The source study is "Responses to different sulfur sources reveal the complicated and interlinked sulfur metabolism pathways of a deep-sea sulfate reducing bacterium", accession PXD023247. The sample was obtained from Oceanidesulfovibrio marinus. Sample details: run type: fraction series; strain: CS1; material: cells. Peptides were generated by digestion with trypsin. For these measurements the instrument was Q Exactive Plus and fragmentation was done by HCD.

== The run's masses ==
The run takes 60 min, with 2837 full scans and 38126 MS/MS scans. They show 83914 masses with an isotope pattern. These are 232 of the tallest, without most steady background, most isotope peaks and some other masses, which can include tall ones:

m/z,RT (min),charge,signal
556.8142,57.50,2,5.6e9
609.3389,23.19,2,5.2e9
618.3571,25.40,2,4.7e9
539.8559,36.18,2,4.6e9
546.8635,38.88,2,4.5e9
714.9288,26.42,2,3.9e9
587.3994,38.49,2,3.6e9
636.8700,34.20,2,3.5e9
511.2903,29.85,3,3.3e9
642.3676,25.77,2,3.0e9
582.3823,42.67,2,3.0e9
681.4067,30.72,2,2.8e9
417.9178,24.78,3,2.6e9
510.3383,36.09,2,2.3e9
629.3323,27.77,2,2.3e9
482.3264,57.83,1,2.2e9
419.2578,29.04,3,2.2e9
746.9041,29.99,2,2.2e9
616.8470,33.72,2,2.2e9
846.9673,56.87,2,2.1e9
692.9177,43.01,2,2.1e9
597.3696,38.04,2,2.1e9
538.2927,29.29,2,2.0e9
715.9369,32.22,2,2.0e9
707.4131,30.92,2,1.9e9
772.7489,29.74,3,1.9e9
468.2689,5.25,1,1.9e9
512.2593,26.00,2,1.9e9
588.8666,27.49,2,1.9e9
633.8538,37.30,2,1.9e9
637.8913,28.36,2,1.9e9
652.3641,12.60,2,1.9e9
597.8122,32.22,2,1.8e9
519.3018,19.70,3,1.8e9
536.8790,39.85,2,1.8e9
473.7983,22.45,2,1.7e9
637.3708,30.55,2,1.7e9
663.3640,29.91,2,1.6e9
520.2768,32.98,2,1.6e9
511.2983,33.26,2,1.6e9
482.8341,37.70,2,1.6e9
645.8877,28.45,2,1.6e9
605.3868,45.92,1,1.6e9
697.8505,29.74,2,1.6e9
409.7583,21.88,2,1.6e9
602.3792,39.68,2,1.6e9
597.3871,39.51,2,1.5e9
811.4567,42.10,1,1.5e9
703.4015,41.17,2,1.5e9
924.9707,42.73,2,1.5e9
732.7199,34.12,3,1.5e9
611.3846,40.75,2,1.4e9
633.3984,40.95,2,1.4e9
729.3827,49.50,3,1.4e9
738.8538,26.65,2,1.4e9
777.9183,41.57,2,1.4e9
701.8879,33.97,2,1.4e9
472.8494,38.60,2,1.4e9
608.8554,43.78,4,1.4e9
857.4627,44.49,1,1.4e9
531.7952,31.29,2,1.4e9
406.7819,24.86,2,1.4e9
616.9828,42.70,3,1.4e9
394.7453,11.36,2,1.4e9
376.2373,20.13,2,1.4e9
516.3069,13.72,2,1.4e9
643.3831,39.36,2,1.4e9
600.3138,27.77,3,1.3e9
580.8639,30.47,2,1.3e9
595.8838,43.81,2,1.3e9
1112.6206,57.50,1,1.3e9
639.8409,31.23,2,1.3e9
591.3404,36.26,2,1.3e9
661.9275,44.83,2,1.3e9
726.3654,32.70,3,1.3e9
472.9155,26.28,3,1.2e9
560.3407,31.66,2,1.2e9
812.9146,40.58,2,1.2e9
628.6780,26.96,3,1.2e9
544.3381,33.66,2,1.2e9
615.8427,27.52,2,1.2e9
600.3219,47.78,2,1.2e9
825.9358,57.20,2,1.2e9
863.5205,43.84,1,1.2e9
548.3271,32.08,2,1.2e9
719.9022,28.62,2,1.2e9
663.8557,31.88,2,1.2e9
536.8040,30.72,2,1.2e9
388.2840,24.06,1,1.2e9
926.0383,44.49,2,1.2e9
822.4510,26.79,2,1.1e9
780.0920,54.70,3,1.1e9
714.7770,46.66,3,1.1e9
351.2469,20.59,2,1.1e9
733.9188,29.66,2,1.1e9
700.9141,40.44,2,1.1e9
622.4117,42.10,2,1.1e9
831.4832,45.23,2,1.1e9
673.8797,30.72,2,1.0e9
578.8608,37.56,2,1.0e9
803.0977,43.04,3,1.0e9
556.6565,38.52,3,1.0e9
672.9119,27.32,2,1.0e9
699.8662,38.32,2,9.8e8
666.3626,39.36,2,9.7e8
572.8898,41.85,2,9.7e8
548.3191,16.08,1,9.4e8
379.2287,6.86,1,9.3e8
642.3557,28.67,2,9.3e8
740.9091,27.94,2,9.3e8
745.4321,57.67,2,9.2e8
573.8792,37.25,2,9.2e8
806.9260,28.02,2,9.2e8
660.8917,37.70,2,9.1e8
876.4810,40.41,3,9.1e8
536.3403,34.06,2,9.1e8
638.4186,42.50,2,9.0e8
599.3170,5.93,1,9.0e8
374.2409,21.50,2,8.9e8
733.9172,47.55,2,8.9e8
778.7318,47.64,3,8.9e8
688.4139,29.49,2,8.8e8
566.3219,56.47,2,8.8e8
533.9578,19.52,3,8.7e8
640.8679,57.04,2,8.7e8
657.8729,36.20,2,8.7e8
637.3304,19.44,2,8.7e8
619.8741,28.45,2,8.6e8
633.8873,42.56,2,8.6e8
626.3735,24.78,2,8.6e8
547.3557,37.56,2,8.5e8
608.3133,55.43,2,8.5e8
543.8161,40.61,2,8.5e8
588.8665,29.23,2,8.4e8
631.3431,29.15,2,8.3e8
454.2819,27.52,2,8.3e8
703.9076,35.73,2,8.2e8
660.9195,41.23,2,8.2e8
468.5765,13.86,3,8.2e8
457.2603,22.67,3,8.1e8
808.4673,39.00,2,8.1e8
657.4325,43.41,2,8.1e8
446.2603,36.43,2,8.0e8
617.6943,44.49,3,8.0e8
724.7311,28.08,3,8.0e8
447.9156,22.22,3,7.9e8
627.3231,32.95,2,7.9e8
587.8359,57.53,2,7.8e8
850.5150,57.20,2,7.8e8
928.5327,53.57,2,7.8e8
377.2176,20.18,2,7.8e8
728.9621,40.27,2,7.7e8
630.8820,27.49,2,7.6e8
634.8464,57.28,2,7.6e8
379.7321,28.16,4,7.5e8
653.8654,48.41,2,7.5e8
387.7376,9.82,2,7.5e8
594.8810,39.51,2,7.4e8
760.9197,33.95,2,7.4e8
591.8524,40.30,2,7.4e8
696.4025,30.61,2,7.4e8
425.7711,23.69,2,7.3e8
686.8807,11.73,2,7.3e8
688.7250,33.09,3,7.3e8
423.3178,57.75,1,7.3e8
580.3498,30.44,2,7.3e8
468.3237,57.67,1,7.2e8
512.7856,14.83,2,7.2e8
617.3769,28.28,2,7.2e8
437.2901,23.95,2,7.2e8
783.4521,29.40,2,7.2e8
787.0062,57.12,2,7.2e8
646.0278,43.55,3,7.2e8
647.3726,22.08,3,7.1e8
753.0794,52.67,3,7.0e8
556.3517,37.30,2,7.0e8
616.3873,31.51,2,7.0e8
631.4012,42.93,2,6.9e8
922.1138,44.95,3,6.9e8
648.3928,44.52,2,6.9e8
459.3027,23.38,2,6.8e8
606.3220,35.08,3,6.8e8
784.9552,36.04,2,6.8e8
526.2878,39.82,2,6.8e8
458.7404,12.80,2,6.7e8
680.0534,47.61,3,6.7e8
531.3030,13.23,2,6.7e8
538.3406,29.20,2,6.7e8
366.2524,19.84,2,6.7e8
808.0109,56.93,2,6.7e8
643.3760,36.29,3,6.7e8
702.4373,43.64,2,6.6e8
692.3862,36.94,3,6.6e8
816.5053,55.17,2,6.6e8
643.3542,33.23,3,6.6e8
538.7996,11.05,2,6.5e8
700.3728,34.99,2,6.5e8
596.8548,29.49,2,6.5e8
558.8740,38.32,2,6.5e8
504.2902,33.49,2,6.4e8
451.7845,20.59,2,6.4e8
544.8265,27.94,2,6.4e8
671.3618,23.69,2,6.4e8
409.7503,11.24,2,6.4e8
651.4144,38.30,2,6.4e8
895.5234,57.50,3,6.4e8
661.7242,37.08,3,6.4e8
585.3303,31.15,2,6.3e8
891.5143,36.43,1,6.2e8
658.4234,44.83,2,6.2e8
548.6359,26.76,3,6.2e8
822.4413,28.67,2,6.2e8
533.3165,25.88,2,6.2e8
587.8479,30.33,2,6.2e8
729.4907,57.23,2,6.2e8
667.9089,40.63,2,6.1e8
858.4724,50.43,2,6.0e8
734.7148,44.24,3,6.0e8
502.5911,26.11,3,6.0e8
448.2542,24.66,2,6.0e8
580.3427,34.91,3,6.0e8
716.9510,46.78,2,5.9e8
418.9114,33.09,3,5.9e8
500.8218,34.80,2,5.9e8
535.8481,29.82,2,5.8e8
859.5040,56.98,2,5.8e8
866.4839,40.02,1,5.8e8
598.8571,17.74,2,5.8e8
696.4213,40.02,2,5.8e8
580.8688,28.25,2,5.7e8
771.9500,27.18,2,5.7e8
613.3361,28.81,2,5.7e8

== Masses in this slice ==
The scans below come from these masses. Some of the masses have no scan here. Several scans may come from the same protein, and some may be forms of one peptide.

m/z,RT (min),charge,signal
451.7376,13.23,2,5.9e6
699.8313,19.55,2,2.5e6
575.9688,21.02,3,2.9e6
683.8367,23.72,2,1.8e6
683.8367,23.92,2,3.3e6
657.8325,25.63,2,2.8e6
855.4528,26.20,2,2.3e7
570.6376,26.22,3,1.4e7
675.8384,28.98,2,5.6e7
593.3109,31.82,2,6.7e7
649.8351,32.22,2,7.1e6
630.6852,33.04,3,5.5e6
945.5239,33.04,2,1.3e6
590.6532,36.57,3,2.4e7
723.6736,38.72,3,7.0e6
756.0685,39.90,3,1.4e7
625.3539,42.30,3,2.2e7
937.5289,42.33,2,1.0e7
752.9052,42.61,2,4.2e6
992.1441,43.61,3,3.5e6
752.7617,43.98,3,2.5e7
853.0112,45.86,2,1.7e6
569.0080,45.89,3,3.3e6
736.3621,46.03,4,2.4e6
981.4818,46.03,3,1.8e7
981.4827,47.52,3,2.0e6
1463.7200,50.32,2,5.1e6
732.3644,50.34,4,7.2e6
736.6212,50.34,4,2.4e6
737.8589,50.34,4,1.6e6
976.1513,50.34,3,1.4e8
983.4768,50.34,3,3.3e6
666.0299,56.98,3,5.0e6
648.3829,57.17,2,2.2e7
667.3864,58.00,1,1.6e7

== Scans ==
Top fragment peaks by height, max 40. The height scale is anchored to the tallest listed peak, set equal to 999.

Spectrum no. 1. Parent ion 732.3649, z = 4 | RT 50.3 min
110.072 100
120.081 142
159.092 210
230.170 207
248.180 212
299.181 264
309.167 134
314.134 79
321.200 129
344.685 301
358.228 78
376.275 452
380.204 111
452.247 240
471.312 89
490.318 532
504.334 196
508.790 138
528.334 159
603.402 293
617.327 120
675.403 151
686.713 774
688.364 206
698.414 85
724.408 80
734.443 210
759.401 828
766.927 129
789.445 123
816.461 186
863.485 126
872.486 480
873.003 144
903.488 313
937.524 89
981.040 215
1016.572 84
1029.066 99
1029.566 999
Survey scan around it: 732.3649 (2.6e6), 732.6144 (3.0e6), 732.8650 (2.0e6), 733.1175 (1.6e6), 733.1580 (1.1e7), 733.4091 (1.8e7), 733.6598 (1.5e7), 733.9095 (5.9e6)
Proposed peptide: [TMT6plex]-QLGFNNIEEADDGSTGWEMLNK[TMT6plex]
Match probability: 99%
Fragment ions: 490.318: y2 | 376.275: y1 | 903.488: b6 | 603.402: y3 | 159.092: imm(W) | 734.443: y4 | 230.170: tag ion | 528.334: b3 | 675.403: b4 | 120.081: imm(F) | 863.485: y5 | 789.445: b5 | 471.312: b2 | 1016.572: b7 | 358.228: b1

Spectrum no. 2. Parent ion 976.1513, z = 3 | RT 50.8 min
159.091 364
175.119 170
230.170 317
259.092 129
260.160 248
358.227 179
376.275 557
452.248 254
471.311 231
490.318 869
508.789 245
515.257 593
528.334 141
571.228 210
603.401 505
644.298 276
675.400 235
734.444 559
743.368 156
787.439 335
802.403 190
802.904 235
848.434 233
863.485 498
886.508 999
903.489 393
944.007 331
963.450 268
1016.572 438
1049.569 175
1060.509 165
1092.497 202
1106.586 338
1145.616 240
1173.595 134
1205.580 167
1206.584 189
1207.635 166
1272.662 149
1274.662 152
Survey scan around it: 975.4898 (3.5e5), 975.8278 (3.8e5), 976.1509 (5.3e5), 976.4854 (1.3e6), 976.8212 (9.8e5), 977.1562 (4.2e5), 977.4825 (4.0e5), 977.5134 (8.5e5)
The same neutral mass as scan 1, at another charge and at about the same time. Shared peaks include that scan's b4, b6, b7, y1, y2, y3, y4 and y5.
Proposed peptide: [TMT6plex]-QLGFNNIEEADDGSTGWEMLNK[TMT6plex]
Match probability: 99%
Fragment ions: 490.318: y2 | 734.444: y4 | 376.275: y1 | 603.401: y3 | 863.485: y5 | 1016.572: b7 | 903.489: b6 | 159.091: imm(W) | 1106.586: y7 | 230.170: tag ion | 1145.616: b8 | 675.400: b4 | 471.311: b2 | 358.227: b1 | 1049.569: y6 | 1207.635: y8 | 1274.662: b9 | 528.334: b3 | 259.092: internal-EE

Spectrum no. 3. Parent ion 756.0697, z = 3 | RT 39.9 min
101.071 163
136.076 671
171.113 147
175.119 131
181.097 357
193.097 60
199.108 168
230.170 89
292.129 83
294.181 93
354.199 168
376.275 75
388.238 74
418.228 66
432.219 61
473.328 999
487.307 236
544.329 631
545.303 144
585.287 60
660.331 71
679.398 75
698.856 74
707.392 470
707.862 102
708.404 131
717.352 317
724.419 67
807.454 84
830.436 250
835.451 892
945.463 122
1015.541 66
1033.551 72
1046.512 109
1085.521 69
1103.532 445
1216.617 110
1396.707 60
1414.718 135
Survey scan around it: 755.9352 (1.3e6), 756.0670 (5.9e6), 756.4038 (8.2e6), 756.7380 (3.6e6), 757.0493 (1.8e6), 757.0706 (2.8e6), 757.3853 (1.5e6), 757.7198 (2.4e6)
Proposed peptide: unknown

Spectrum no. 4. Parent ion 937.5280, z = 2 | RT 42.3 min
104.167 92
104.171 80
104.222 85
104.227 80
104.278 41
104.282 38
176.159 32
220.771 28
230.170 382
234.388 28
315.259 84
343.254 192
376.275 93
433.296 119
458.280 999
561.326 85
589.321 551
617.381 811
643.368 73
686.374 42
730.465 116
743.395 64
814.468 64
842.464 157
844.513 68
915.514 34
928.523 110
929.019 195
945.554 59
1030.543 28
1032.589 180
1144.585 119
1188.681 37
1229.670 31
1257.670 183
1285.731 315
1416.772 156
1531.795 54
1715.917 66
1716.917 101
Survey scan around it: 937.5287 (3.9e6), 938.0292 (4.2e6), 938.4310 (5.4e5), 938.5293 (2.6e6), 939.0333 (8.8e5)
Proposed peptide: [TMT6plex]-LDMPGVSTNLPSGK[TMT6plex]
Match probability: 99%
Fragment ions: 458.280: b2 | 617.381: y4 | 589.321: b3 | 230.170: tag ion | 1285.731: y11 | 929.019: p-NH3++ | 343.254: b1 | 1257.670: b10 | 1032.589: y8 | 842.464: b6 | 1416.772: y12 | 433.296: y2 | 1144.585: b9 | 730.465: y5 | 928.523: p-H2O++ | 376.275: y1 | 561.326: a3 | 315.259: a1 | 643.368: y11++ | 844.513: y6 | 814.468: a6 | 743.395: b5 | 945.554: y7 | 1531.795: y13 | 686.374: b4 | 1188.681: y10 | 1229.670: a10 | 1030.543: b8

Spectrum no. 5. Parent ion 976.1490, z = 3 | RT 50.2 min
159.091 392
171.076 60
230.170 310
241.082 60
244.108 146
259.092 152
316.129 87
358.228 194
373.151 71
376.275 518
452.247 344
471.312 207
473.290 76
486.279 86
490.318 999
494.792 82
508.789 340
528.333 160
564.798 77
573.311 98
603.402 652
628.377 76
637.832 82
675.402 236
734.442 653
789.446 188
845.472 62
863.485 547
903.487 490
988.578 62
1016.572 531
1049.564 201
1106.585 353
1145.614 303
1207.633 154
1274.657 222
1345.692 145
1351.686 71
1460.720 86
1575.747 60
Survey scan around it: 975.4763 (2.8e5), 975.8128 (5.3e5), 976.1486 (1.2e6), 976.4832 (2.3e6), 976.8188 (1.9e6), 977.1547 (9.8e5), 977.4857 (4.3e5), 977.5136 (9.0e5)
The same neutral mass as scan 1, at another charge and at about the same time. Shared peaks include that scan's b5, b6, b7, y1, y2, y3, y4 and y5.
Proposed peptide: [TMT6plex]-QLGFNNIEEADDGSTGWEMLNK[TMT6plex]
Match probability: 99%
Fragment ions: 490.318: y2 | 734.442: y4 | 603.402: y3 | 863.485: y5 | 1016.572: b7 | 376.275: y1 | 903.487: b6 | 159.091: imm(W) | 1106.585: y7 | 230.170: tag ion | 1145.614: b8 | 675.402: b4 | 1274.657: b9 | 471.312: b2 | 1049.564: y6 | 358.228: b1 | 789.446: b5 | 528.333: b3 | 1207.633: y8 | 259.092: internal-EE | 244.108: internal-GW | 1345.692: b10 | 316.129: internal-WE | 1460.720: b11 | 473.290: y2-NH3 | 1351.686: y10 | 373.151: internal-GWE | 845.472: y5-H2O | 988.578: a7 | 1575.747: b12 | 241.082: internal-EE-H2O

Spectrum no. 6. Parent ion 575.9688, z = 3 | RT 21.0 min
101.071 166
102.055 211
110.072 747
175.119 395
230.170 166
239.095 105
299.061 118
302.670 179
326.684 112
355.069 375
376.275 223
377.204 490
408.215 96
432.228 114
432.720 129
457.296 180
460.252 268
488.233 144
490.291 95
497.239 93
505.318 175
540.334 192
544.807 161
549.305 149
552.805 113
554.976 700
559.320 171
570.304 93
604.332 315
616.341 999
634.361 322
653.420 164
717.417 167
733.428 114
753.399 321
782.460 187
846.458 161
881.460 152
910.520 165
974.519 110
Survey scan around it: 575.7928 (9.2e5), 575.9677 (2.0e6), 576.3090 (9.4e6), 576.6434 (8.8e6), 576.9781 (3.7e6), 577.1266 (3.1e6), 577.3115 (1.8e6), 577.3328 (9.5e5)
Proposed peptide: [TMT6plex]-M[Oxidation]IC[Carbamidomethyl]QNTVEEK[TMT6plex]
Match probability: 99%
Fragment ions: 377.204: b1 | 634.361: y3 | 376.275: y1 | 102.055: imm(E) | 505.318: y2 | 101.071: imm(Q) | 230.170: tag ion | 733.428: y4 | 490.291: b2

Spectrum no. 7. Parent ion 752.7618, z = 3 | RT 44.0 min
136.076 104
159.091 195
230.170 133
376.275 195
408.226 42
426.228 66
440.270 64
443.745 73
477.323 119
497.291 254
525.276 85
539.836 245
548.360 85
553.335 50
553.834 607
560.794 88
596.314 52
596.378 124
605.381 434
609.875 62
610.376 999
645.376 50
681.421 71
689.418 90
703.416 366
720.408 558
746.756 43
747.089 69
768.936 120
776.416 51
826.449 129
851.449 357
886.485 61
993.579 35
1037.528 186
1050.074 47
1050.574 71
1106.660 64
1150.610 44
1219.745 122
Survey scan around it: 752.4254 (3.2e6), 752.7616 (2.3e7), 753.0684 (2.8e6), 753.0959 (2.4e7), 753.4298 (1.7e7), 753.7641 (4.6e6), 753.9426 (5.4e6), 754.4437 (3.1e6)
Proposed peptide: [TMT6plex]-K[TMT6plex]YENLLWMN[Deamidated]GATK[TMT6plex]
Match probability: 99%
Fragment ions: 610.376: b6++ | 553.834: b5++ | 720.408: y5 | 605.381: y4 | 703.416: b7++ | 851.449: y6 | 497.291: b4++ | 159.091: imm(W) | 376.275: y1 | 1037.528: y7 | 230.170: tag ion | 826.449: b9++ | 1219.745: b6 | 768.936: b8++ | 477.323: y2 | 136.076: imm(Y) | 548.360: y3 | 747.089: p-NH3+++ | 426.228: y6++ | 440.270: b3++ | 1106.660: b5 | 1150.610: y8 | 746.756: p-H2O+++ | 993.579: b4

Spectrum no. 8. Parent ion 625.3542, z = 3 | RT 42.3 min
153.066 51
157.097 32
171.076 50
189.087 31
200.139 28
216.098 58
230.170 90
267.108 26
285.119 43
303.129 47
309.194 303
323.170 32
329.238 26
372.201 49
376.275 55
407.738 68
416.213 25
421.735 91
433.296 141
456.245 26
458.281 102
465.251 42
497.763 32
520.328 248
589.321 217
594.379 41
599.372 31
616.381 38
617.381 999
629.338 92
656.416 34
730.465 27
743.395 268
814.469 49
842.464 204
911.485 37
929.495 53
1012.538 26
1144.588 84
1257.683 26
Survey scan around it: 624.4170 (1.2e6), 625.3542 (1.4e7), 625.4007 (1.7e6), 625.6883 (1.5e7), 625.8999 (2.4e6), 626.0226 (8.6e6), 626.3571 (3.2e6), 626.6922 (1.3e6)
Same neutral mass as scan 4, at another charge and at about the same time. Recurring here: scan 4's b3, b5, b6, b9, y1, y2, y4 and y5.
Proposed peptide: [TMT6plex]-LDMPGVSTNLPSGK[TMT6plex]
Match probability: 99%
Fragment ions: 617.381: y4 | 309.194: y4++ | 743.395: b5 | 520.328: y3 | 589.321: b3 | 842.464: b6 | 433.296: y2 | 458.281: b2 | 230.170: tag ion | 1144.588: b9 | 216.098: internal-TN | 376.275: y1 | 929.495: b7 | 171.076: internal-ST-H2O | 814.469: a6 | 303.129: internal-STN | 285.119: internal-STN-H2O | 911.485: b7-H2O | 157.097: internal-GV | 189.087: internal-ST | 599.372: y4-H2O | 730.465: y5 | 1012.538: b8-H2O | 416.213: internal-STNL

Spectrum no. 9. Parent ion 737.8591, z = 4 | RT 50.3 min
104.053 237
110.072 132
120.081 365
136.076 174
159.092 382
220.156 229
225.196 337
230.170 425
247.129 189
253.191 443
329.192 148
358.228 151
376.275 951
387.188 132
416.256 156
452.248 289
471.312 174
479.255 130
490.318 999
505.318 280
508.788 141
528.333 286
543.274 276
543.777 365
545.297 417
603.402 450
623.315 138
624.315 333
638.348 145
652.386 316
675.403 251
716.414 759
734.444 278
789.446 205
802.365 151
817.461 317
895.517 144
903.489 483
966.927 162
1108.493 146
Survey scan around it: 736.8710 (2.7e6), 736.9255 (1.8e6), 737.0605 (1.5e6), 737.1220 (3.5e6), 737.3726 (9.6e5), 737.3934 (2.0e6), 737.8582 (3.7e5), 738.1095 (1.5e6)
Compared with scan 2, the neutral mass is about 21.98 Da heavier. Recurring here: scan 2's b2, b3, b4, b6, y1, y2, y3 and y4.
Proposed peptide: [TMT6plex]-QLGFNNIEEADDGSTGWEMLNK[TMT6plex] plus a sodium ion in place of a proton (+21.982 Da), site not determined
Match probability: 90%
Fragment ions: 490.318: y2 | 376.275: y1 | 903.489: b6 | 603.402: y3 | 230.170: tag ion | 159.092: imm(W) | 120.081: imm(F) | 528.333: b3 | 734.444: y4 | 675.403: b4 | 104.053: imm(M) | 789.446: b5 | 471.312: b2 | 966.927: y15++ | 802.365: y12++ | 358.228: b1

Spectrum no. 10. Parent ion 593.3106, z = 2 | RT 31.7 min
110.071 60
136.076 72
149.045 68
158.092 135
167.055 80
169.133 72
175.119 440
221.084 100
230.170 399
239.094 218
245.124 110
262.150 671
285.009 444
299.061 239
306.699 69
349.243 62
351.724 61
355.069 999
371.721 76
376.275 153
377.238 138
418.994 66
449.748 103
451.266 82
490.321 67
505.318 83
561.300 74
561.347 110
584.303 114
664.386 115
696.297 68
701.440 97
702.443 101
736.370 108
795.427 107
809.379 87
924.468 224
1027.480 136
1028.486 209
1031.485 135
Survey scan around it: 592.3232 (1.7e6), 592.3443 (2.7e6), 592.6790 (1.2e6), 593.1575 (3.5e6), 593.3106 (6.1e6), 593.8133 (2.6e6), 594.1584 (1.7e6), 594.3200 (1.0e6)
Proposed peptide: [TMT6plex]-FLSSMESR
Match probability: 99%
Fragment ions: 262.150: y2 | 175.119: y1 | 230.170: tag ion | 924.468: b6 | 377.238: b1 | 158.092: y1-NH3 | 664.386: b4 | 584.303: p-H2O++ | 245.124: y2-NH3 | 795.427: b5 | 809.379: y7 | 696.297: y6 | 490.321: b2 | 349.243: a1

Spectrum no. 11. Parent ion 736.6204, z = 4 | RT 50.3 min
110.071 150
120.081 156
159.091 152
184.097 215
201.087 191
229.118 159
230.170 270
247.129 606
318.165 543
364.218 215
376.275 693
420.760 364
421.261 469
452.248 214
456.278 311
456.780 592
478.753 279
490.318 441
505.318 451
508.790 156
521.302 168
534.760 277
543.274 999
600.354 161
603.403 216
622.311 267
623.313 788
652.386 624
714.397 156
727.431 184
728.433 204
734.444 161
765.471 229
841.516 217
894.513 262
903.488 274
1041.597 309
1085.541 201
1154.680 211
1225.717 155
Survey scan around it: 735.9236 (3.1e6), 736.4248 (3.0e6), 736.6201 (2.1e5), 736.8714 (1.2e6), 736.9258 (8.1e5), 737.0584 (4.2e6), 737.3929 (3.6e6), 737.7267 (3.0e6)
Proposed peptide: [TMT6plex]-QLGFNNIEEADDGSTGW[Oxidation]EMLNK[TMT6plex] with an M+1 precursor
Match probability: 50%
Next best: [TMT6plex]-QLGFNNIEEADDGSTGWEM[Oxidation]LNK[TMT6plex] with an M+1 precursor - 10%
Localization is not certain.
Fragment ions under the best match: 376.275: y1 | 490.318: y2 | 903.488: b6 | 230.170: tag ion | 603.403: y3 | 734.444: y4 | 120.081: imm(F) | 159.091: imm(W)

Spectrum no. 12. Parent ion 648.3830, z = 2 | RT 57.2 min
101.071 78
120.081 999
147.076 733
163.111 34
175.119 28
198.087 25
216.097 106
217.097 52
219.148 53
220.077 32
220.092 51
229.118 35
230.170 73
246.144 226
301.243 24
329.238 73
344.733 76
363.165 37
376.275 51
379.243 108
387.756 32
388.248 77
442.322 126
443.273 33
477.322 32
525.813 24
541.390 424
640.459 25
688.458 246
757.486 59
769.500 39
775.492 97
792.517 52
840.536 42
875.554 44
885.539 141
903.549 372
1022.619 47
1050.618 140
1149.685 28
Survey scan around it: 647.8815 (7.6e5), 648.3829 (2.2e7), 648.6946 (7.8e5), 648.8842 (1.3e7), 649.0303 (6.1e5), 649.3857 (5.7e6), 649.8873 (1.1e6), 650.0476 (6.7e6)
Proposed peptide: [TMT6plex]-VLVFSQFVQ
Match probability: 99%
Fragment ions: 120.081: imm(F) | 147.076: y1 | 541.390: b3 | 903.549: b6 | 688.458: b4 | 246.144: y2 | 885.539: b6-H2O | 1050.618: b7 | 442.322: b2 | 216.097: internal-SQ | 775.492: b5 | 101.071: imm(Q) | 230.170: tag ion | 329.238: b1 | 757.486: b5-H2O | 1022.619: a7 | 875.554: a6 | 363.165: internal-FSQ | 229.118: y2-NH3 | 1149.685: b8 | 198.087: internal-SQ-H2O | 301.243: a1

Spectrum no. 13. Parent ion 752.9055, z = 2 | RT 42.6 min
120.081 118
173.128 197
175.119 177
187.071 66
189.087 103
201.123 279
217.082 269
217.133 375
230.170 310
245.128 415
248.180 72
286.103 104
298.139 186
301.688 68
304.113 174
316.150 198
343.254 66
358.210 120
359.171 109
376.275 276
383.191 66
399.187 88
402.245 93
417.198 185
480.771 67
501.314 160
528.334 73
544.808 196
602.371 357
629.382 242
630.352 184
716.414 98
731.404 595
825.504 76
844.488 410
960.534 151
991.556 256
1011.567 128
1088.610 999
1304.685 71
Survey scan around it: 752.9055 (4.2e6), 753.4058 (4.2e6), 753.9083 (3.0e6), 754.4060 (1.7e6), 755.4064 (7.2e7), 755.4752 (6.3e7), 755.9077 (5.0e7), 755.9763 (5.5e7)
Proposed peptide: LSDTPFLTEVNIR
Match probability: 99%
Fragment ions: 1088.610: y9 | 731.404: y6 | 245.128: internal-PF | 844.488: y7 | 217.133: internal-PF-CO | 201.123: b2 | 217.082: internal-DT | 991.556: y8 | 316.150: b3 | 173.128: a2 | 544.808: y9++ | 298.139: b3-H2O | 417.198: b4 | 630.352: y5 | 175.119: y1 | 304.113: internal-SDT | 501.314: y4 | 358.210: internal-PFL | 120.081: imm(F) | 286.103: internal-SDT-H2O | 189.087: internal-DT-CO | 402.245: y3 | 399.187: b4-H2O | 1304.685: y11

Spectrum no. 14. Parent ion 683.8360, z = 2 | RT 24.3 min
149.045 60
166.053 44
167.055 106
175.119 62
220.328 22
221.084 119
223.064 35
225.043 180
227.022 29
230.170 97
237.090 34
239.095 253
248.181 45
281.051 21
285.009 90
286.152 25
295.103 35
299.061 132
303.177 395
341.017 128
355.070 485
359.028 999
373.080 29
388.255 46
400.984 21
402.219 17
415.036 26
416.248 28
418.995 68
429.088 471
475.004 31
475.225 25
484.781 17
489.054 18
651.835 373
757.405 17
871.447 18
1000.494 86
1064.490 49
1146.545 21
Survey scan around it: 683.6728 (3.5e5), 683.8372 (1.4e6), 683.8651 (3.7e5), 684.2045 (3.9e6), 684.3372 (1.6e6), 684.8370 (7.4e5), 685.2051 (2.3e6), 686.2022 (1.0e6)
Proposed peptide: [TMT6plex]-WM[Oxidation]VTEGDQR
Match probability: 90%
Fragment ions: 303.177: y2 | 651.835: p-CH4SO++ | 230.170: tag ion | 1000.494: b7-CH4SO | 175.119: y1 | 1064.490: b7 | 388.255: a1 | 416.248: b1 | 475.225: y4 | 286.152: y2-NH3

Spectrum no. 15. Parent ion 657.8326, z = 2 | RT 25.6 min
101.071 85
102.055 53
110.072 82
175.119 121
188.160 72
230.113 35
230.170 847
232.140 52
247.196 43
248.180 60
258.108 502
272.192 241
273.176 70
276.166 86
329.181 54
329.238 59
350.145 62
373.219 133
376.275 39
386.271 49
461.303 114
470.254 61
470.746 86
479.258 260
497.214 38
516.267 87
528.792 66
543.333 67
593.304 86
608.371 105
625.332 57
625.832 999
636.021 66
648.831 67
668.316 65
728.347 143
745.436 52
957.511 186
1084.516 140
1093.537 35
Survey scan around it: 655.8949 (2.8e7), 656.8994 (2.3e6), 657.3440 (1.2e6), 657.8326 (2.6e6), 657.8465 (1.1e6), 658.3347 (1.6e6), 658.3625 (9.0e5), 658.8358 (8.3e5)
Proposed peptide: [TMT6plex]-VVDDFSTM[Oxidation]R
Match probability: 40%
Fragment ions: 625.832: p-CH4SO++ | 230.170: tag ion | 175.119: y1 | 593.304: y5-CH4SO | 648.831: p-H2O++ | 543.333: b3 | 329.238: b1

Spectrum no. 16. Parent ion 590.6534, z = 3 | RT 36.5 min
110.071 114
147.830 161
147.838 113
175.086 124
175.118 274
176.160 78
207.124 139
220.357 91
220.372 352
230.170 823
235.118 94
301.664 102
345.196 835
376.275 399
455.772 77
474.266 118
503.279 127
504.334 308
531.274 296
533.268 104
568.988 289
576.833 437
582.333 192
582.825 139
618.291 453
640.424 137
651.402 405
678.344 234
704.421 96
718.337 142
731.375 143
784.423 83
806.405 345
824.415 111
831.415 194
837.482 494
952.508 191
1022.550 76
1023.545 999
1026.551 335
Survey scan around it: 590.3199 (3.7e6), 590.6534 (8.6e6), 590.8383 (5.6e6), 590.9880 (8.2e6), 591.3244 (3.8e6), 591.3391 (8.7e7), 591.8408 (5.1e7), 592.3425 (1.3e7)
Proposed peptide: [TMT6plex]-LM[Oxidation]LTPHLEDEGLR with an M+1 precursor
Match probability: 50%
Fragment ions: 230.170: tag ion | 568.988: p-CH4SO+++ | 175.118: y1 | 831.415: y7 | 718.337: y6 | 640.424: b4-CH4SO | 474.266: y4 | 110.071: imm(H) | 533.268: y9++ | 704.421: b4

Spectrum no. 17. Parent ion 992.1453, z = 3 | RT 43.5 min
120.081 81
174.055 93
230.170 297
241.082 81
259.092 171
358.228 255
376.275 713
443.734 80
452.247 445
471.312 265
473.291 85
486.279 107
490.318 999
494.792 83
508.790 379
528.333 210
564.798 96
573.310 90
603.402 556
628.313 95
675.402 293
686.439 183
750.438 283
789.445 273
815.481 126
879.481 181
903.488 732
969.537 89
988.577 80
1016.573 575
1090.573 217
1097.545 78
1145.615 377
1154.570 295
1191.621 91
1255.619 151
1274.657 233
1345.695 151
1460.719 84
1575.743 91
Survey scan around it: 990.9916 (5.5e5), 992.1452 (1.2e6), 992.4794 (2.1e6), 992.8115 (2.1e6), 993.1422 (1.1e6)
Compared with scan 2, this peptide measures about 47.98 Da heavier. The peaks in common include that scan's b4, b6, b7, b8, b9, y1, y2 and y3. Moved by the same mass: that scan's y6 to 1097.545, y7 to 1154.570, y8 to 1255.619.
Proposed peptide: [TMT6plex]-QLGFNNIEEADDGSTGW[Dioxidation]EM[Oxidation]LNK[TMT6plex]
Match probability: 90%
Fragment ions: 490.318: y2 | 903.488: b6 | 376.275: y1 | 1016.573: b7 | 603.402: y3 | 1145.615: b8 | 230.170: tag ion | 1154.570: y7 | 675.402: b4 | 750.438: y4 | 789.445: b5 | 471.312: b2 | 358.228: b1 | 1274.657: b9 | 1090.573: y7-CH4SO | 528.333: b3 | 686.439: y4-CH4SO | 879.481: y5 | 259.092: internal-EE | 1255.619: y8 | 1345.695: b10 | 815.481: y5-CH4SO | 628.313: y8++ | 1191.621: y8-CH4SO | 1575.743: b12 | 473.291: y2-NH3 | 1460.719: b11 | 241.082: internal-EE-H2O | 120.081: imm(F) | 988.577: a7 | 1097.545: y6

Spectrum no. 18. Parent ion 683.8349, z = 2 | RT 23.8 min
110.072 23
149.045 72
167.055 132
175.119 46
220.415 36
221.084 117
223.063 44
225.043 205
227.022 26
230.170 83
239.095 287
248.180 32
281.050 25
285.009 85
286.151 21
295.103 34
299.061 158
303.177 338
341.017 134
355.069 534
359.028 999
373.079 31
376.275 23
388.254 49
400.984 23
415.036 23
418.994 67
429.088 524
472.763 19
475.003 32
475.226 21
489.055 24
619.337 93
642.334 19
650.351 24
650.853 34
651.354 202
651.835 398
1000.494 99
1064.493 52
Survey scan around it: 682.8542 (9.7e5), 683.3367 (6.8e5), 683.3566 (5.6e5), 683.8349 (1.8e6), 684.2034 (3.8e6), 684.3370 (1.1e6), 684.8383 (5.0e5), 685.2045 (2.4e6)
Same precursor as scan 14. Recurring here: scan 14's b7, y1, y2 and y4.
Proposed peptide: [TMT6plex]-WM[Oxidation]VTEGDQR
Match probability: 90%
Fragment ions: 651.835: p-CH4SO++ | 303.177: y2 | 1000.494: b7-CH4SO | 230.170: tag ion | 1064.493: b7 | 388.254: a1 | 175.119: y1 | 475.226: y4 | 286.151: y2-NH3

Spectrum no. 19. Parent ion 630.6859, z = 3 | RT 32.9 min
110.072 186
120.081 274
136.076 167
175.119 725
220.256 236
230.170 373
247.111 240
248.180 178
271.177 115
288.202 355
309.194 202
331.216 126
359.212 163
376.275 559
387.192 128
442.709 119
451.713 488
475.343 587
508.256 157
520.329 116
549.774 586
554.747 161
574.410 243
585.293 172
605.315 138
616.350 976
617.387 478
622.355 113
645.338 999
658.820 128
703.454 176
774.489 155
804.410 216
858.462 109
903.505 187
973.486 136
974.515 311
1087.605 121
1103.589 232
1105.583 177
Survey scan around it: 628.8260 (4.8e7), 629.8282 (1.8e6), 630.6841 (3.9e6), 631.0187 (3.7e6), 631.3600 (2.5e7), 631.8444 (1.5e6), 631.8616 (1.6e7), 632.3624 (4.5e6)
Against scan 4, the neutral mass is about 15.99 Da heavier. The peaks in common include scan 4's y1 and y4. Moved by the same mass: that scan's b3 to 605.315, b6 to 858.462.
Proposed peptide: [TMT6plex]-LDM[Oxidation]PGVSTNLPSGK[TMT6plex]
Match probability: 90%
Fragment ions: 376.275: y1 | 617.387: y4 | 230.170: tag ion | 309.194: y4++ | 605.315: b3 | 520.329: y3 | 858.462: b6
Further peaks fit a co-eluting peptide: [TMT6plex]-EMLSNVAIR [z=2] - 175.119: y1 | 288.202: y2 | 804.410: b5 | 903.505: y8 | 974.515: b7 | 1087.605: b8

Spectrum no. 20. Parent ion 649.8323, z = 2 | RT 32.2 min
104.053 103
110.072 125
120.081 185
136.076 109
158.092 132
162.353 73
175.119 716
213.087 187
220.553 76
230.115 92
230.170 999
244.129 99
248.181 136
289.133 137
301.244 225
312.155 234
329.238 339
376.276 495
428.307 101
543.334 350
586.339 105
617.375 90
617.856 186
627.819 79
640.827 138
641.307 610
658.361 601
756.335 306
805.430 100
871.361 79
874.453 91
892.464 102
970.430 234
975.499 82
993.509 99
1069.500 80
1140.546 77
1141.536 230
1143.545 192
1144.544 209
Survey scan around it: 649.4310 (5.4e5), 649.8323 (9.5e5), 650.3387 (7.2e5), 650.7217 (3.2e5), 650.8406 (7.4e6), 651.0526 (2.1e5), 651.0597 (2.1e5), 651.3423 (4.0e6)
Proposed peptide: [TMT6plex]-VVDDFSTMR
Match probability: 99%
Fragment ions: 230.170: tag ion | 175.119: y1 | 641.307: y5 | 658.361: b4 | 543.334: b3 | 329.238: b1 | 756.335: y6 | 970.430: y8 | 312.155: y5-H2O++ | 301.244: a1 | 120.081: imm(F) | 640.827: p-H2O++ | 289.133: y2-NH3 | 158.092: y1-NH3 | 104.053: imm(M) | 892.464: b6 | 428.307: b2 | 805.430: b5 | 993.509: b7 | 874.453: b6-H2O | 975.499: b7-H2O | 871.361: y7

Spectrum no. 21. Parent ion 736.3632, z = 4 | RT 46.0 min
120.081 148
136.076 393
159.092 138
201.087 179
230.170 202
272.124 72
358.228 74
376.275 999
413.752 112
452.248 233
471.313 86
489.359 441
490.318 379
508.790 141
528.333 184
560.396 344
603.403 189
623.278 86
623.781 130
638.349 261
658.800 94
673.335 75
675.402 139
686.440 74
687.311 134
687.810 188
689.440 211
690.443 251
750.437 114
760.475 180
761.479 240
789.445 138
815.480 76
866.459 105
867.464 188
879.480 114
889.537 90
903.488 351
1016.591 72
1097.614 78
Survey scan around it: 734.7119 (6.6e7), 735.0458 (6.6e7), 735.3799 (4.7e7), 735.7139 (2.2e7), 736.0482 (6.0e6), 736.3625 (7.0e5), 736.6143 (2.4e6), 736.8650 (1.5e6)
Against scan 2, this peptide measures about 15.99 Da heavier. Recurring here: that scan's b1, b2, b3, b4, b6, y1, y2 and y3. Shifted by that mass: scan 2's y4 to 750.437, y5 to 879.480.
Proposed peptide: [TMT6plex]-QLGFNNIEEADDGSTGWEM[Oxidation]LNK[TMT6plex]
Match probability: 99%
Fragment ions: 376.275: y1 | 490.318: y2 | 903.488: b6 | 230.170: tag ion | 603.403: y3 | 528.333: b3 | 201.087: internal-EA | 120.081: imm(F) | 675.402: b4 | 159.092: imm(W) | 789.445: b5 | 750.437: y4 | 879.480: y5 | 471.313: b2 | 815.480: y5-CH4SO | 358.228: b1 | 686.440: y4-CH4SO

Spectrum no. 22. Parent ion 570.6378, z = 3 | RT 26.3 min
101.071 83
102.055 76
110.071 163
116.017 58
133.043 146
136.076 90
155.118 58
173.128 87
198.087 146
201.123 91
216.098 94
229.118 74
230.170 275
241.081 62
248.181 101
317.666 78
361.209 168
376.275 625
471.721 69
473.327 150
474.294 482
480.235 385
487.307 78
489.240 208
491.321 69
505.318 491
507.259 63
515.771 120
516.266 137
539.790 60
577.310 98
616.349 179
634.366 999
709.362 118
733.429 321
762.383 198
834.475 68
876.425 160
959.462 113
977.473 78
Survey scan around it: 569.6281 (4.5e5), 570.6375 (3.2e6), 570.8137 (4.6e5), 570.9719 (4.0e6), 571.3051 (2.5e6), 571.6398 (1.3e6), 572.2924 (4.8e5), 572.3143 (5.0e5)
Compared with scan 6, the neutral mass is about 15.99 Da lighter. Shared peaks include that scan's y1, y2, y3 and y4. Moved by the same mass: scan 6's b1 to 361.209, b2 to 474.294.
Proposed peptide: [TMT6plex]-MIC[Carbamidomethyl]QNTVEEK[TMT6plex]
Match probability: 99%
Fragment ions: 634.366: y3 | 376.275: y1 | 505.318: y2 | 474.294: b2 | 733.429: y4 | 230.170: tag ion | 762.383: b4 | 616.349: y3-H2O | 361.209: b1 | 876.425: b5 | 133.043: imm(C(cam)) | 198.087: internal-NT-H2O | 959.462: b6-H2O | 216.098: internal-NT | 201.123: internal-TV | 173.128: internal-TV-CO | 101.071: imm(Q) | 487.307: y2-H2O | 977.473: b6 | 102.055: imm(E) | 229.118: internal-VE | 834.475: y5

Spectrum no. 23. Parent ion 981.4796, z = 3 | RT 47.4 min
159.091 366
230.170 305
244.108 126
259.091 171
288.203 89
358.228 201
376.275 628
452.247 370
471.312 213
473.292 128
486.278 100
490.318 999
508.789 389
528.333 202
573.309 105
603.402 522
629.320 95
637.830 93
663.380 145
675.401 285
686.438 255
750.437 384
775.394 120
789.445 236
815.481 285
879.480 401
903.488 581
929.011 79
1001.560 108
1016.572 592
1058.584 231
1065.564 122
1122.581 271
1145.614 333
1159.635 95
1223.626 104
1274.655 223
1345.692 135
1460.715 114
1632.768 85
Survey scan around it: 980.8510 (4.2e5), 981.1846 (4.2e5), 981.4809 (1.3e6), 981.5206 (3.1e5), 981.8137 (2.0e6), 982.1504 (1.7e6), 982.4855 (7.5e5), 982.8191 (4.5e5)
The same neutral mass as scan 21, in a different charge state. Shared peaks include scan 21's b4, b5, b6, y1, y2, y3, y4 and y5.
Proposed peptide: [TMT6plex]-QLGFNNIEEADDGSTGWEM[Oxidation]LNK[TMT6plex]
Match probability: 99%
Fragment ions: 490.318: y2 | 376.275: y1 | 1016.572: b7 | 903.488: b6 | 603.402: y3 | 879.480: y5 | 750.437: y4 | 159.091: imm(W) | 1145.614: b8 | 230.170: tag ion | 815.481: y5-CH4SO | 675.401: b4 | 1122.581: y7 | 686.438: y4-CH4SO | 789.445: b5 | 1058.584: y7-CH4SO | 1274.655: b9 | 471.312: b2 | 528.333: b3 | 358.228: b1 | 259.091: internal-EE | 1345.692: b10 | 473.292: y2-NH3 | 244.108: internal-GW | 1065.564: y6 | 1460.715: b11 | 1001.560: y6-CH4SO | 1223.626: y8 | 1159.635: y8-CH4SO | 1632.768: b13

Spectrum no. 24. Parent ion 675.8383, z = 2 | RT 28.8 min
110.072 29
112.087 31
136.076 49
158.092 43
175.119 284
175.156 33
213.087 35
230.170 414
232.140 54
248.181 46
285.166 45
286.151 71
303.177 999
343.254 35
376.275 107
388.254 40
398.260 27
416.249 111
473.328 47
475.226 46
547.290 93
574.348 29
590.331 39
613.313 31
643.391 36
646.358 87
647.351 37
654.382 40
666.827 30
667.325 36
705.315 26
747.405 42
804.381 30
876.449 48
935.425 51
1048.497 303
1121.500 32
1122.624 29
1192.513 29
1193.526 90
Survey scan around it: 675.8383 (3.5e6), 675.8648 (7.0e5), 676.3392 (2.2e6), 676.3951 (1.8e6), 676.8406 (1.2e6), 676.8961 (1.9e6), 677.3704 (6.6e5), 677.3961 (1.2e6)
Against scan 18, the neutral mass is about 15.99 Da lighter. The peaks in common include scan 18's y1, y2 and y4. Shifted by that mass: that scan's b7 to 1048.497.
Proposed peptide: [TMT6plex]-WMVTEGDQR
Match probability: 99%
Fragment ions: 303.177: y2 | 230.170: tag ion | 1048.497: b7 | 175.119: y1 | 416.249: b1 | 547.290: b2 | 646.358: b3 | 286.151: y2-NH3 | 935.425: y8 | 876.449: b5 | 475.226: y4 | 285.166: y2-H2O | 158.092: y1-NH3 | 747.405: b4 | 388.254: a1 | 667.325: p-NH3++ | 112.087: imm(R-NH3) | 804.381: y7 | 666.827: p-H2O++ | 705.315: y6

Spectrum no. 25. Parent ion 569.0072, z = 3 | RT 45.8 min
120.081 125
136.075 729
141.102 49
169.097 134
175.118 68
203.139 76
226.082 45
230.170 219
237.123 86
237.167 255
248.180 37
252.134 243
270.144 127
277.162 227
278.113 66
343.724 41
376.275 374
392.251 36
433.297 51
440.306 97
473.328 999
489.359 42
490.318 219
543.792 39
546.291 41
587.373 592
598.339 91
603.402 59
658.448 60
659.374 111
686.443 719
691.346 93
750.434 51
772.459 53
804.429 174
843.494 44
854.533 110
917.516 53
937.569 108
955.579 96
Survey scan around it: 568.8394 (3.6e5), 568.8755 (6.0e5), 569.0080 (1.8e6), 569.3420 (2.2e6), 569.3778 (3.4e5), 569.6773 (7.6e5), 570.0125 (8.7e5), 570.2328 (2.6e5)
Proposed peptide: [TMT6plex]-PIFVPATYNPK[TMT6plex]
Match probability: 99%
Fragment ions: 473.328: y2 | 136.075: imm(Y) | 686.443: b4 | 587.373: b3 | 376.275: y1 | 237.167: y2++ | 252.134: internal-PAT-H2O | 230.170: tag ion | 169.097: internal-PA | 270.144: internal-PAT | 120.081: imm(F) | 854.533: b6 | 937.569: b7-H2O | 440.306: b2 | 955.579: b7 | 278.113: internal-YN | 658.448: a4 | 750.434: y4 | 141.102: internal-PA-CO

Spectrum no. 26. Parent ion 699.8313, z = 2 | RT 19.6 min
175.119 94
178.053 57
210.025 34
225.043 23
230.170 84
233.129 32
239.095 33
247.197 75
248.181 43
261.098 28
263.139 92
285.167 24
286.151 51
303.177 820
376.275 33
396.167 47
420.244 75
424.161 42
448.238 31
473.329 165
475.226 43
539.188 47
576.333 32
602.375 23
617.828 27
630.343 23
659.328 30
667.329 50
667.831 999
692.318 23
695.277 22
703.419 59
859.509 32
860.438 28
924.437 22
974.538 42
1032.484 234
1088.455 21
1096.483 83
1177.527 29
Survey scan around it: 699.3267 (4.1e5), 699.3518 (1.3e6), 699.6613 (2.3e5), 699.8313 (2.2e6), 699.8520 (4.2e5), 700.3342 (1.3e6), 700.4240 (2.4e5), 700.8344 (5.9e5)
Relative to scan 14, this peptide measures about 31.99 Da heavier. The peaks in common include that scan's y1, y2 and y4. Shifted by that mass: scan 14's b1 to 448.238, b7 to 1096.483.
Proposed peptide: [TMT6plex]-W[Dioxidation]M[Oxidation]VTEGDQR
Match probability: 90%
Fragment ions: 667.831: p-CH4SO++ | 303.177: y2 | 1032.484: b7-CH4SO | 175.119: y1 | 230.170: tag ion | 1096.483: b7 | 420.244: a1 | 286.151: y2-NH3 | 475.226: y4 | 448.238: b1 | 860.438: b5-CH4SO | 285.167: y2-H2O | 630.343: b3-CH4SO | 924.437: b5

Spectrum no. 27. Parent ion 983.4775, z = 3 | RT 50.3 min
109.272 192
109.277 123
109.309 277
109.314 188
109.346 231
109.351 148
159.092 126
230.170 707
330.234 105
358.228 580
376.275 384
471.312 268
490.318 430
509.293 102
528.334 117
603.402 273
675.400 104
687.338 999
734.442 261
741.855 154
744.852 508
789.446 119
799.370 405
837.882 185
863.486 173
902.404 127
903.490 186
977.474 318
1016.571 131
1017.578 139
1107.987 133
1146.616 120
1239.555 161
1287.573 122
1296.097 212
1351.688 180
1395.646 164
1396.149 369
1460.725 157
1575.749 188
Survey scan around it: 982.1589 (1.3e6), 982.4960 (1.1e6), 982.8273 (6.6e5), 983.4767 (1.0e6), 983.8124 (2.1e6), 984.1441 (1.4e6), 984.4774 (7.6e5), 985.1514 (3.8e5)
Same neutral mass as scan 9, in a different charge state and at about the same time. The peaks in common include scan 9's b3, b4, b5, b6, y1, y2, y3 and y4.
Proposed peptide: [TMT6plex]-QLGFNNIEEADDGSTGWEMLNK[TMT6plex] with a sodium ion in place of a proton (+21.982 Da); the site is not settled
Match probability: 90%
Fragment ions: 230.170: tag ion | 358.228: b1 | 744.852: y11++ | 490.318: y2 | 376.275: y1 | 977.474: p-H2O+++ | 603.402: y3 | 471.312: b2 | 734.442: y4 | 1296.097: y21++ | 903.490: b6 | 837.882: y13++ | 1351.688: y10 | 863.486: y5 | 1239.555: y20++ | 1460.725: b11 | 1017.578: b7 13C | 1016.571: b7 | 902.404: y14++ | 159.092: imm(W) | 1287.573: y21-NH3++ | 789.446: b5 | 528.334: b3 | 330.234: a1 | 675.400: b4

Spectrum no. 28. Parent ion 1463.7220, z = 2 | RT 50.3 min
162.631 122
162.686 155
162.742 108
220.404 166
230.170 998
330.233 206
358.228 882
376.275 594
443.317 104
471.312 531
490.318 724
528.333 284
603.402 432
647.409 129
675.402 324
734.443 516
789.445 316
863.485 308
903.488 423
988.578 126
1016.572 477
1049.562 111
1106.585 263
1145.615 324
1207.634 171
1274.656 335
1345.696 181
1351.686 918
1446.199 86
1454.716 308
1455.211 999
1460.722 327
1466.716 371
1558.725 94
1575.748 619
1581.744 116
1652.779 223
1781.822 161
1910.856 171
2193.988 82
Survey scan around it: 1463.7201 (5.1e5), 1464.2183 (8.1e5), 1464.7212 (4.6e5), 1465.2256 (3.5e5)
The same neutral mass as scan 1, in a different charge state and at about the same time. Shared peaks include scan 1's b5, b6, b7, y1, y2, y3, y4 and y5.
Proposed peptide: [TMT6plex]-QLGFNNIEEADDGSTGWEMLNK[TMT6plex]
Match probability: 99%
Fragment ions: 1455.211: p-NH3++ | 230.170: tag ion | 1351.686: y10 | 358.228: b1 | 490.318: y2 | 1575.748: b12 | 376.275: y1 | 471.312: b2 | 734.443: y4 | 1016.572: b7 | 603.402: y3 | 903.488: b6 | 1466.716: y11 | 1274.656: b9 | 1460.722: b11 | 1145.615: b8 | 675.402: b4 | 789.445: b5 | 1454.716: p-H2O++ | 863.485: y5 | 528.333: b3 | 1106.585: y7 | 1652.779: y13 | 330.233: a1 | 1345.696: b10 | 1207.634: y8 | 1910.856: y15 | 1781.822: y14 | 647.409: a4 | 988.578: a7 | 1581.744: y12 | 1049.562: y6 | 443.317: a2 | 1558.725: b12-NH3

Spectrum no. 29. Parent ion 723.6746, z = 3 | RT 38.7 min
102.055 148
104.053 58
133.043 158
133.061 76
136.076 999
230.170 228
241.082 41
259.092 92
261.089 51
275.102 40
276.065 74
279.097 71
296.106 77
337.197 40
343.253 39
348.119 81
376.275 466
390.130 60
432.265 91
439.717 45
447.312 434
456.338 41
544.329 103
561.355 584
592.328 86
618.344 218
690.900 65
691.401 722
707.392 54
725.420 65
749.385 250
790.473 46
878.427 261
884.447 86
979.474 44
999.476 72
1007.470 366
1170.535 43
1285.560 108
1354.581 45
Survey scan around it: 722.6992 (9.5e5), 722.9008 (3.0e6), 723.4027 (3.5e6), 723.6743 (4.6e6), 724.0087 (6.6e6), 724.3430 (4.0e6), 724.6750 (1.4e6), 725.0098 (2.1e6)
Proposed peptide: [TMT6plex]-TTWMEEYDC[Carbamidomethyl]YNAK[TMT6plex]
Match probability: 99%
Fragment ions: 136.076: imm(Y) | 561.355: y3 | 376.275: y1 | 447.312: y2 | 1007.470: b6 | 878.427: b5 | 749.385: b4 | 230.170: tag ion | 618.344: b3 | 133.043: imm(C(cam)) | 102.055: imm(E) | 1285.560: b8 | 544.329: y3-NH3 | 259.092: internal-EE | 432.265: b2 | 884.447: y5 | 276.065: internal-DC[Carbamidomethyl] | 999.476: y6 | 279.097: internal-YD | 390.130: internal-MEE | 104.053: imm(M) | 707.392: y4-NH3 | 261.089: internal-ME | 979.474: a6 | 1170.535: b7 | 241.082: internal-EE-H2O

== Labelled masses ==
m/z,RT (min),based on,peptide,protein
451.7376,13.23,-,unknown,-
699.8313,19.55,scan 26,[TMT6plex]-W[Dioxidation]M[Oxidation]VTEGDQR,Uncharacterized protein (A0ABX6ND53)
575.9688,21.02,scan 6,[TMT6plex]-M[Oxidation]IC[Carbamidomethyl]QNTVEEK[TMT6plex],ATP-dependent helicase (A0A6P1ZEV6)
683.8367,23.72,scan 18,[TMT6plex]-WM[Oxidation]VTEGDQR,Uncharacterized protein (A0ABX6ND53)
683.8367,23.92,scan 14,[TMT6plex]-WM[Oxidation]VTEGDQR,Uncharacterized protein (A0ABX6ND53)
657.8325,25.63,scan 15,[TMT6plex]-VVDDFSTM[Oxidation]R (only a guess),"Response regulator (A0A6P1ZEN5), if the peptide is right"
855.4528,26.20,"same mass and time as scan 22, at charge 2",[TMT6plex]-MIC[Carbamidomethyl]QNTVEEK[TMT6plex],ATP-dependent helicase (A0A6P1ZEV6)
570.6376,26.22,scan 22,[TMT6plex]-MIC[Carbamidomethyl]QNTVEEK[TMT6plex],ATP-dependent helicase (A0A6P1ZEV6)
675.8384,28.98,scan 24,[TMT6plex]-WMVTEGDQR,Uncharacterized protein (A0ABX6ND53)
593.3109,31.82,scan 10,[TMT6plex]-FLSSMESR,ATP-dependent helicase (A0A6P1ZEV6)
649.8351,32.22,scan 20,[TMT6plex]-VVDDFSTMR,Response regulator (A0A6P1ZEN5)
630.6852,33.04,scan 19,[TMT6plex]-LDM[Oxidation]PGVSTNLPSGK[TMT6plex],ATP-dependent helicase (A0A6P1ZEV6)
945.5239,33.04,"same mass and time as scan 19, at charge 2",[TMT6plex]-LDM[Oxidation]PGVSTNLPSGK[TMT6plex],ATP-dependent helicase (A0A6P1ZEV6)
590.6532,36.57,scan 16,[TMT6plex]-LM[Oxidation]LTPHLEDEGLR with an M+1 precursor (only a guess),"ATP-dependent helicase (A0A6P1ZEV6), if the peptide is right"
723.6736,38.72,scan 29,[TMT6plex]-TTWMEEYDC[Carbamidomethyl]YNAK[TMT6plex],Uncharacterized protein (A0ABX6ND53)
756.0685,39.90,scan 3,unknown,-
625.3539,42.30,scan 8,[TMT6plex]-LDMPGVSTNLPSGK[TMT6plex],ATP-dependent helicase (A0A6P1ZEV6)
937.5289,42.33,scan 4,[TMT6plex]-LDMPGVSTNLPSGK[TMT6plex],ATP-dependent helicase (A0A6P1ZEV6)
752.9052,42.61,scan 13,LSDTPFLTEVNIR,Uncharacterized protein (A0ABX6ND53)
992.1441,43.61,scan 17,[TMT6plex]-QLGFNNIEEADDGSTGW[Dioxidation]EM[Oxidation]LNK[TMT6plex],Response regulator (A0A6P1ZEN5)
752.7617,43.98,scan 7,[TMT6plex]-K[TMT6plex]YENLLWMN[Deamidated]GATK[TMT6plex],Uncharacterized protein (A0ABX6ND53)
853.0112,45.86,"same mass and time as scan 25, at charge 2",[TMT6plex]-PIFVPATYNPK[TMT6plex],ATP-dependent helicase (A0A6P1ZEV6)
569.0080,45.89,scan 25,[TMT6plex]-PIFVPATYNPK[TMT6plex],ATP-dependent helicase (A0A6P1ZEV6)
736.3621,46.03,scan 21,[TMT6plex]-QLGFNNIEEADDGSTGWEM[Oxidation]LNK[TMT6plex],Response regulator (A0A6P1ZEN5)
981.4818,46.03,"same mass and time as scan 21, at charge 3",[TMT6plex]-QLGFNNIEEADDGSTGWEM[Oxidation]LNK[TMT6plex],Response regulator (A0A6P1ZEN5)
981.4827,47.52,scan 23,[TMT6plex]-QLGFNNIEEADDGSTGWEM[Oxidation]LNK[TMT6plex],Response regulator (A0A6P1ZEN5)
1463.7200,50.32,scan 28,[TMT6plex]-QLGFNNIEEADDGSTGWEMLNK[TMT6plex],Response regulator (A0A6P1ZEN5)
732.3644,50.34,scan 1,[TMT6plex]-QLGFNNIEEADDGSTGWEMLNK[TMT6plex],Response regulator (A0A6P1ZEN5)
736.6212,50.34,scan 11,[TMT6plex]-QLGFNNIEEADDGSTGW[Oxidation]EMLNK[TMT6plex] with an M+1 precursor (uncertain),"Response regulator (A0A6P1ZEN5), if the peptide is right"
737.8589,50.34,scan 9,"[TMT6plex]-QLGFNNIEEADDGSTGWEMLNK[TMT6plex], carrying a sodium ion in place of a proton (+21.982 Da) at an undetermined site",Response regulator (A0A6P1ZEN5)
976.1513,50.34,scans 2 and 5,[TMT6plex]-QLGFNNIEEADDGSTGWEMLNK[TMT6plex],Response regulator (A0A6P1ZEN5)
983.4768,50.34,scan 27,"[TMT6plex]-QLGFNNIEEADDGSTGWEMLNK[TMT6plex] and a sodium ion in place of a proton (+21.982 Da), position not fixed by the fragments",Response regulator (A0A6P1ZEN5)
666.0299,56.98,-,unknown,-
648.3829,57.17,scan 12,[TMT6plex]-VLVFSQFVQ,ATP-dependent helicase (A0A6P1ZEV6)
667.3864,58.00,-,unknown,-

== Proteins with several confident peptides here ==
- Scans 1, 2, 5, 9, 17, 20, 21, 23, 27 and 28: 2 peptides of Response regulator (DQK91_15545, A0A6P1ZEN5). These scans cover residues 11-19 and 28-49 of its 126 residues. Scans 11 and 15 may belong here too.
- Scans 4, 6, 8, 10, 12, 19, 22 and 25: 5 peptides of ATP-dependent helicase (DQK91_13335, A0A6P1ZEV6). These scans cover residues 101-108, 351-361, 891-904, 922-930 and 1024-1033 of its 1069 residues. Scan 16 may belong here too.
- Scans 7, 13, 14, 18, 24, 26 and 29: 4 peptides of Uncharacterized protein (E8L03_00545, A0ABX6ND53). These scans cover residues 54-79, 147-155 and 180-192 of its 218 residues.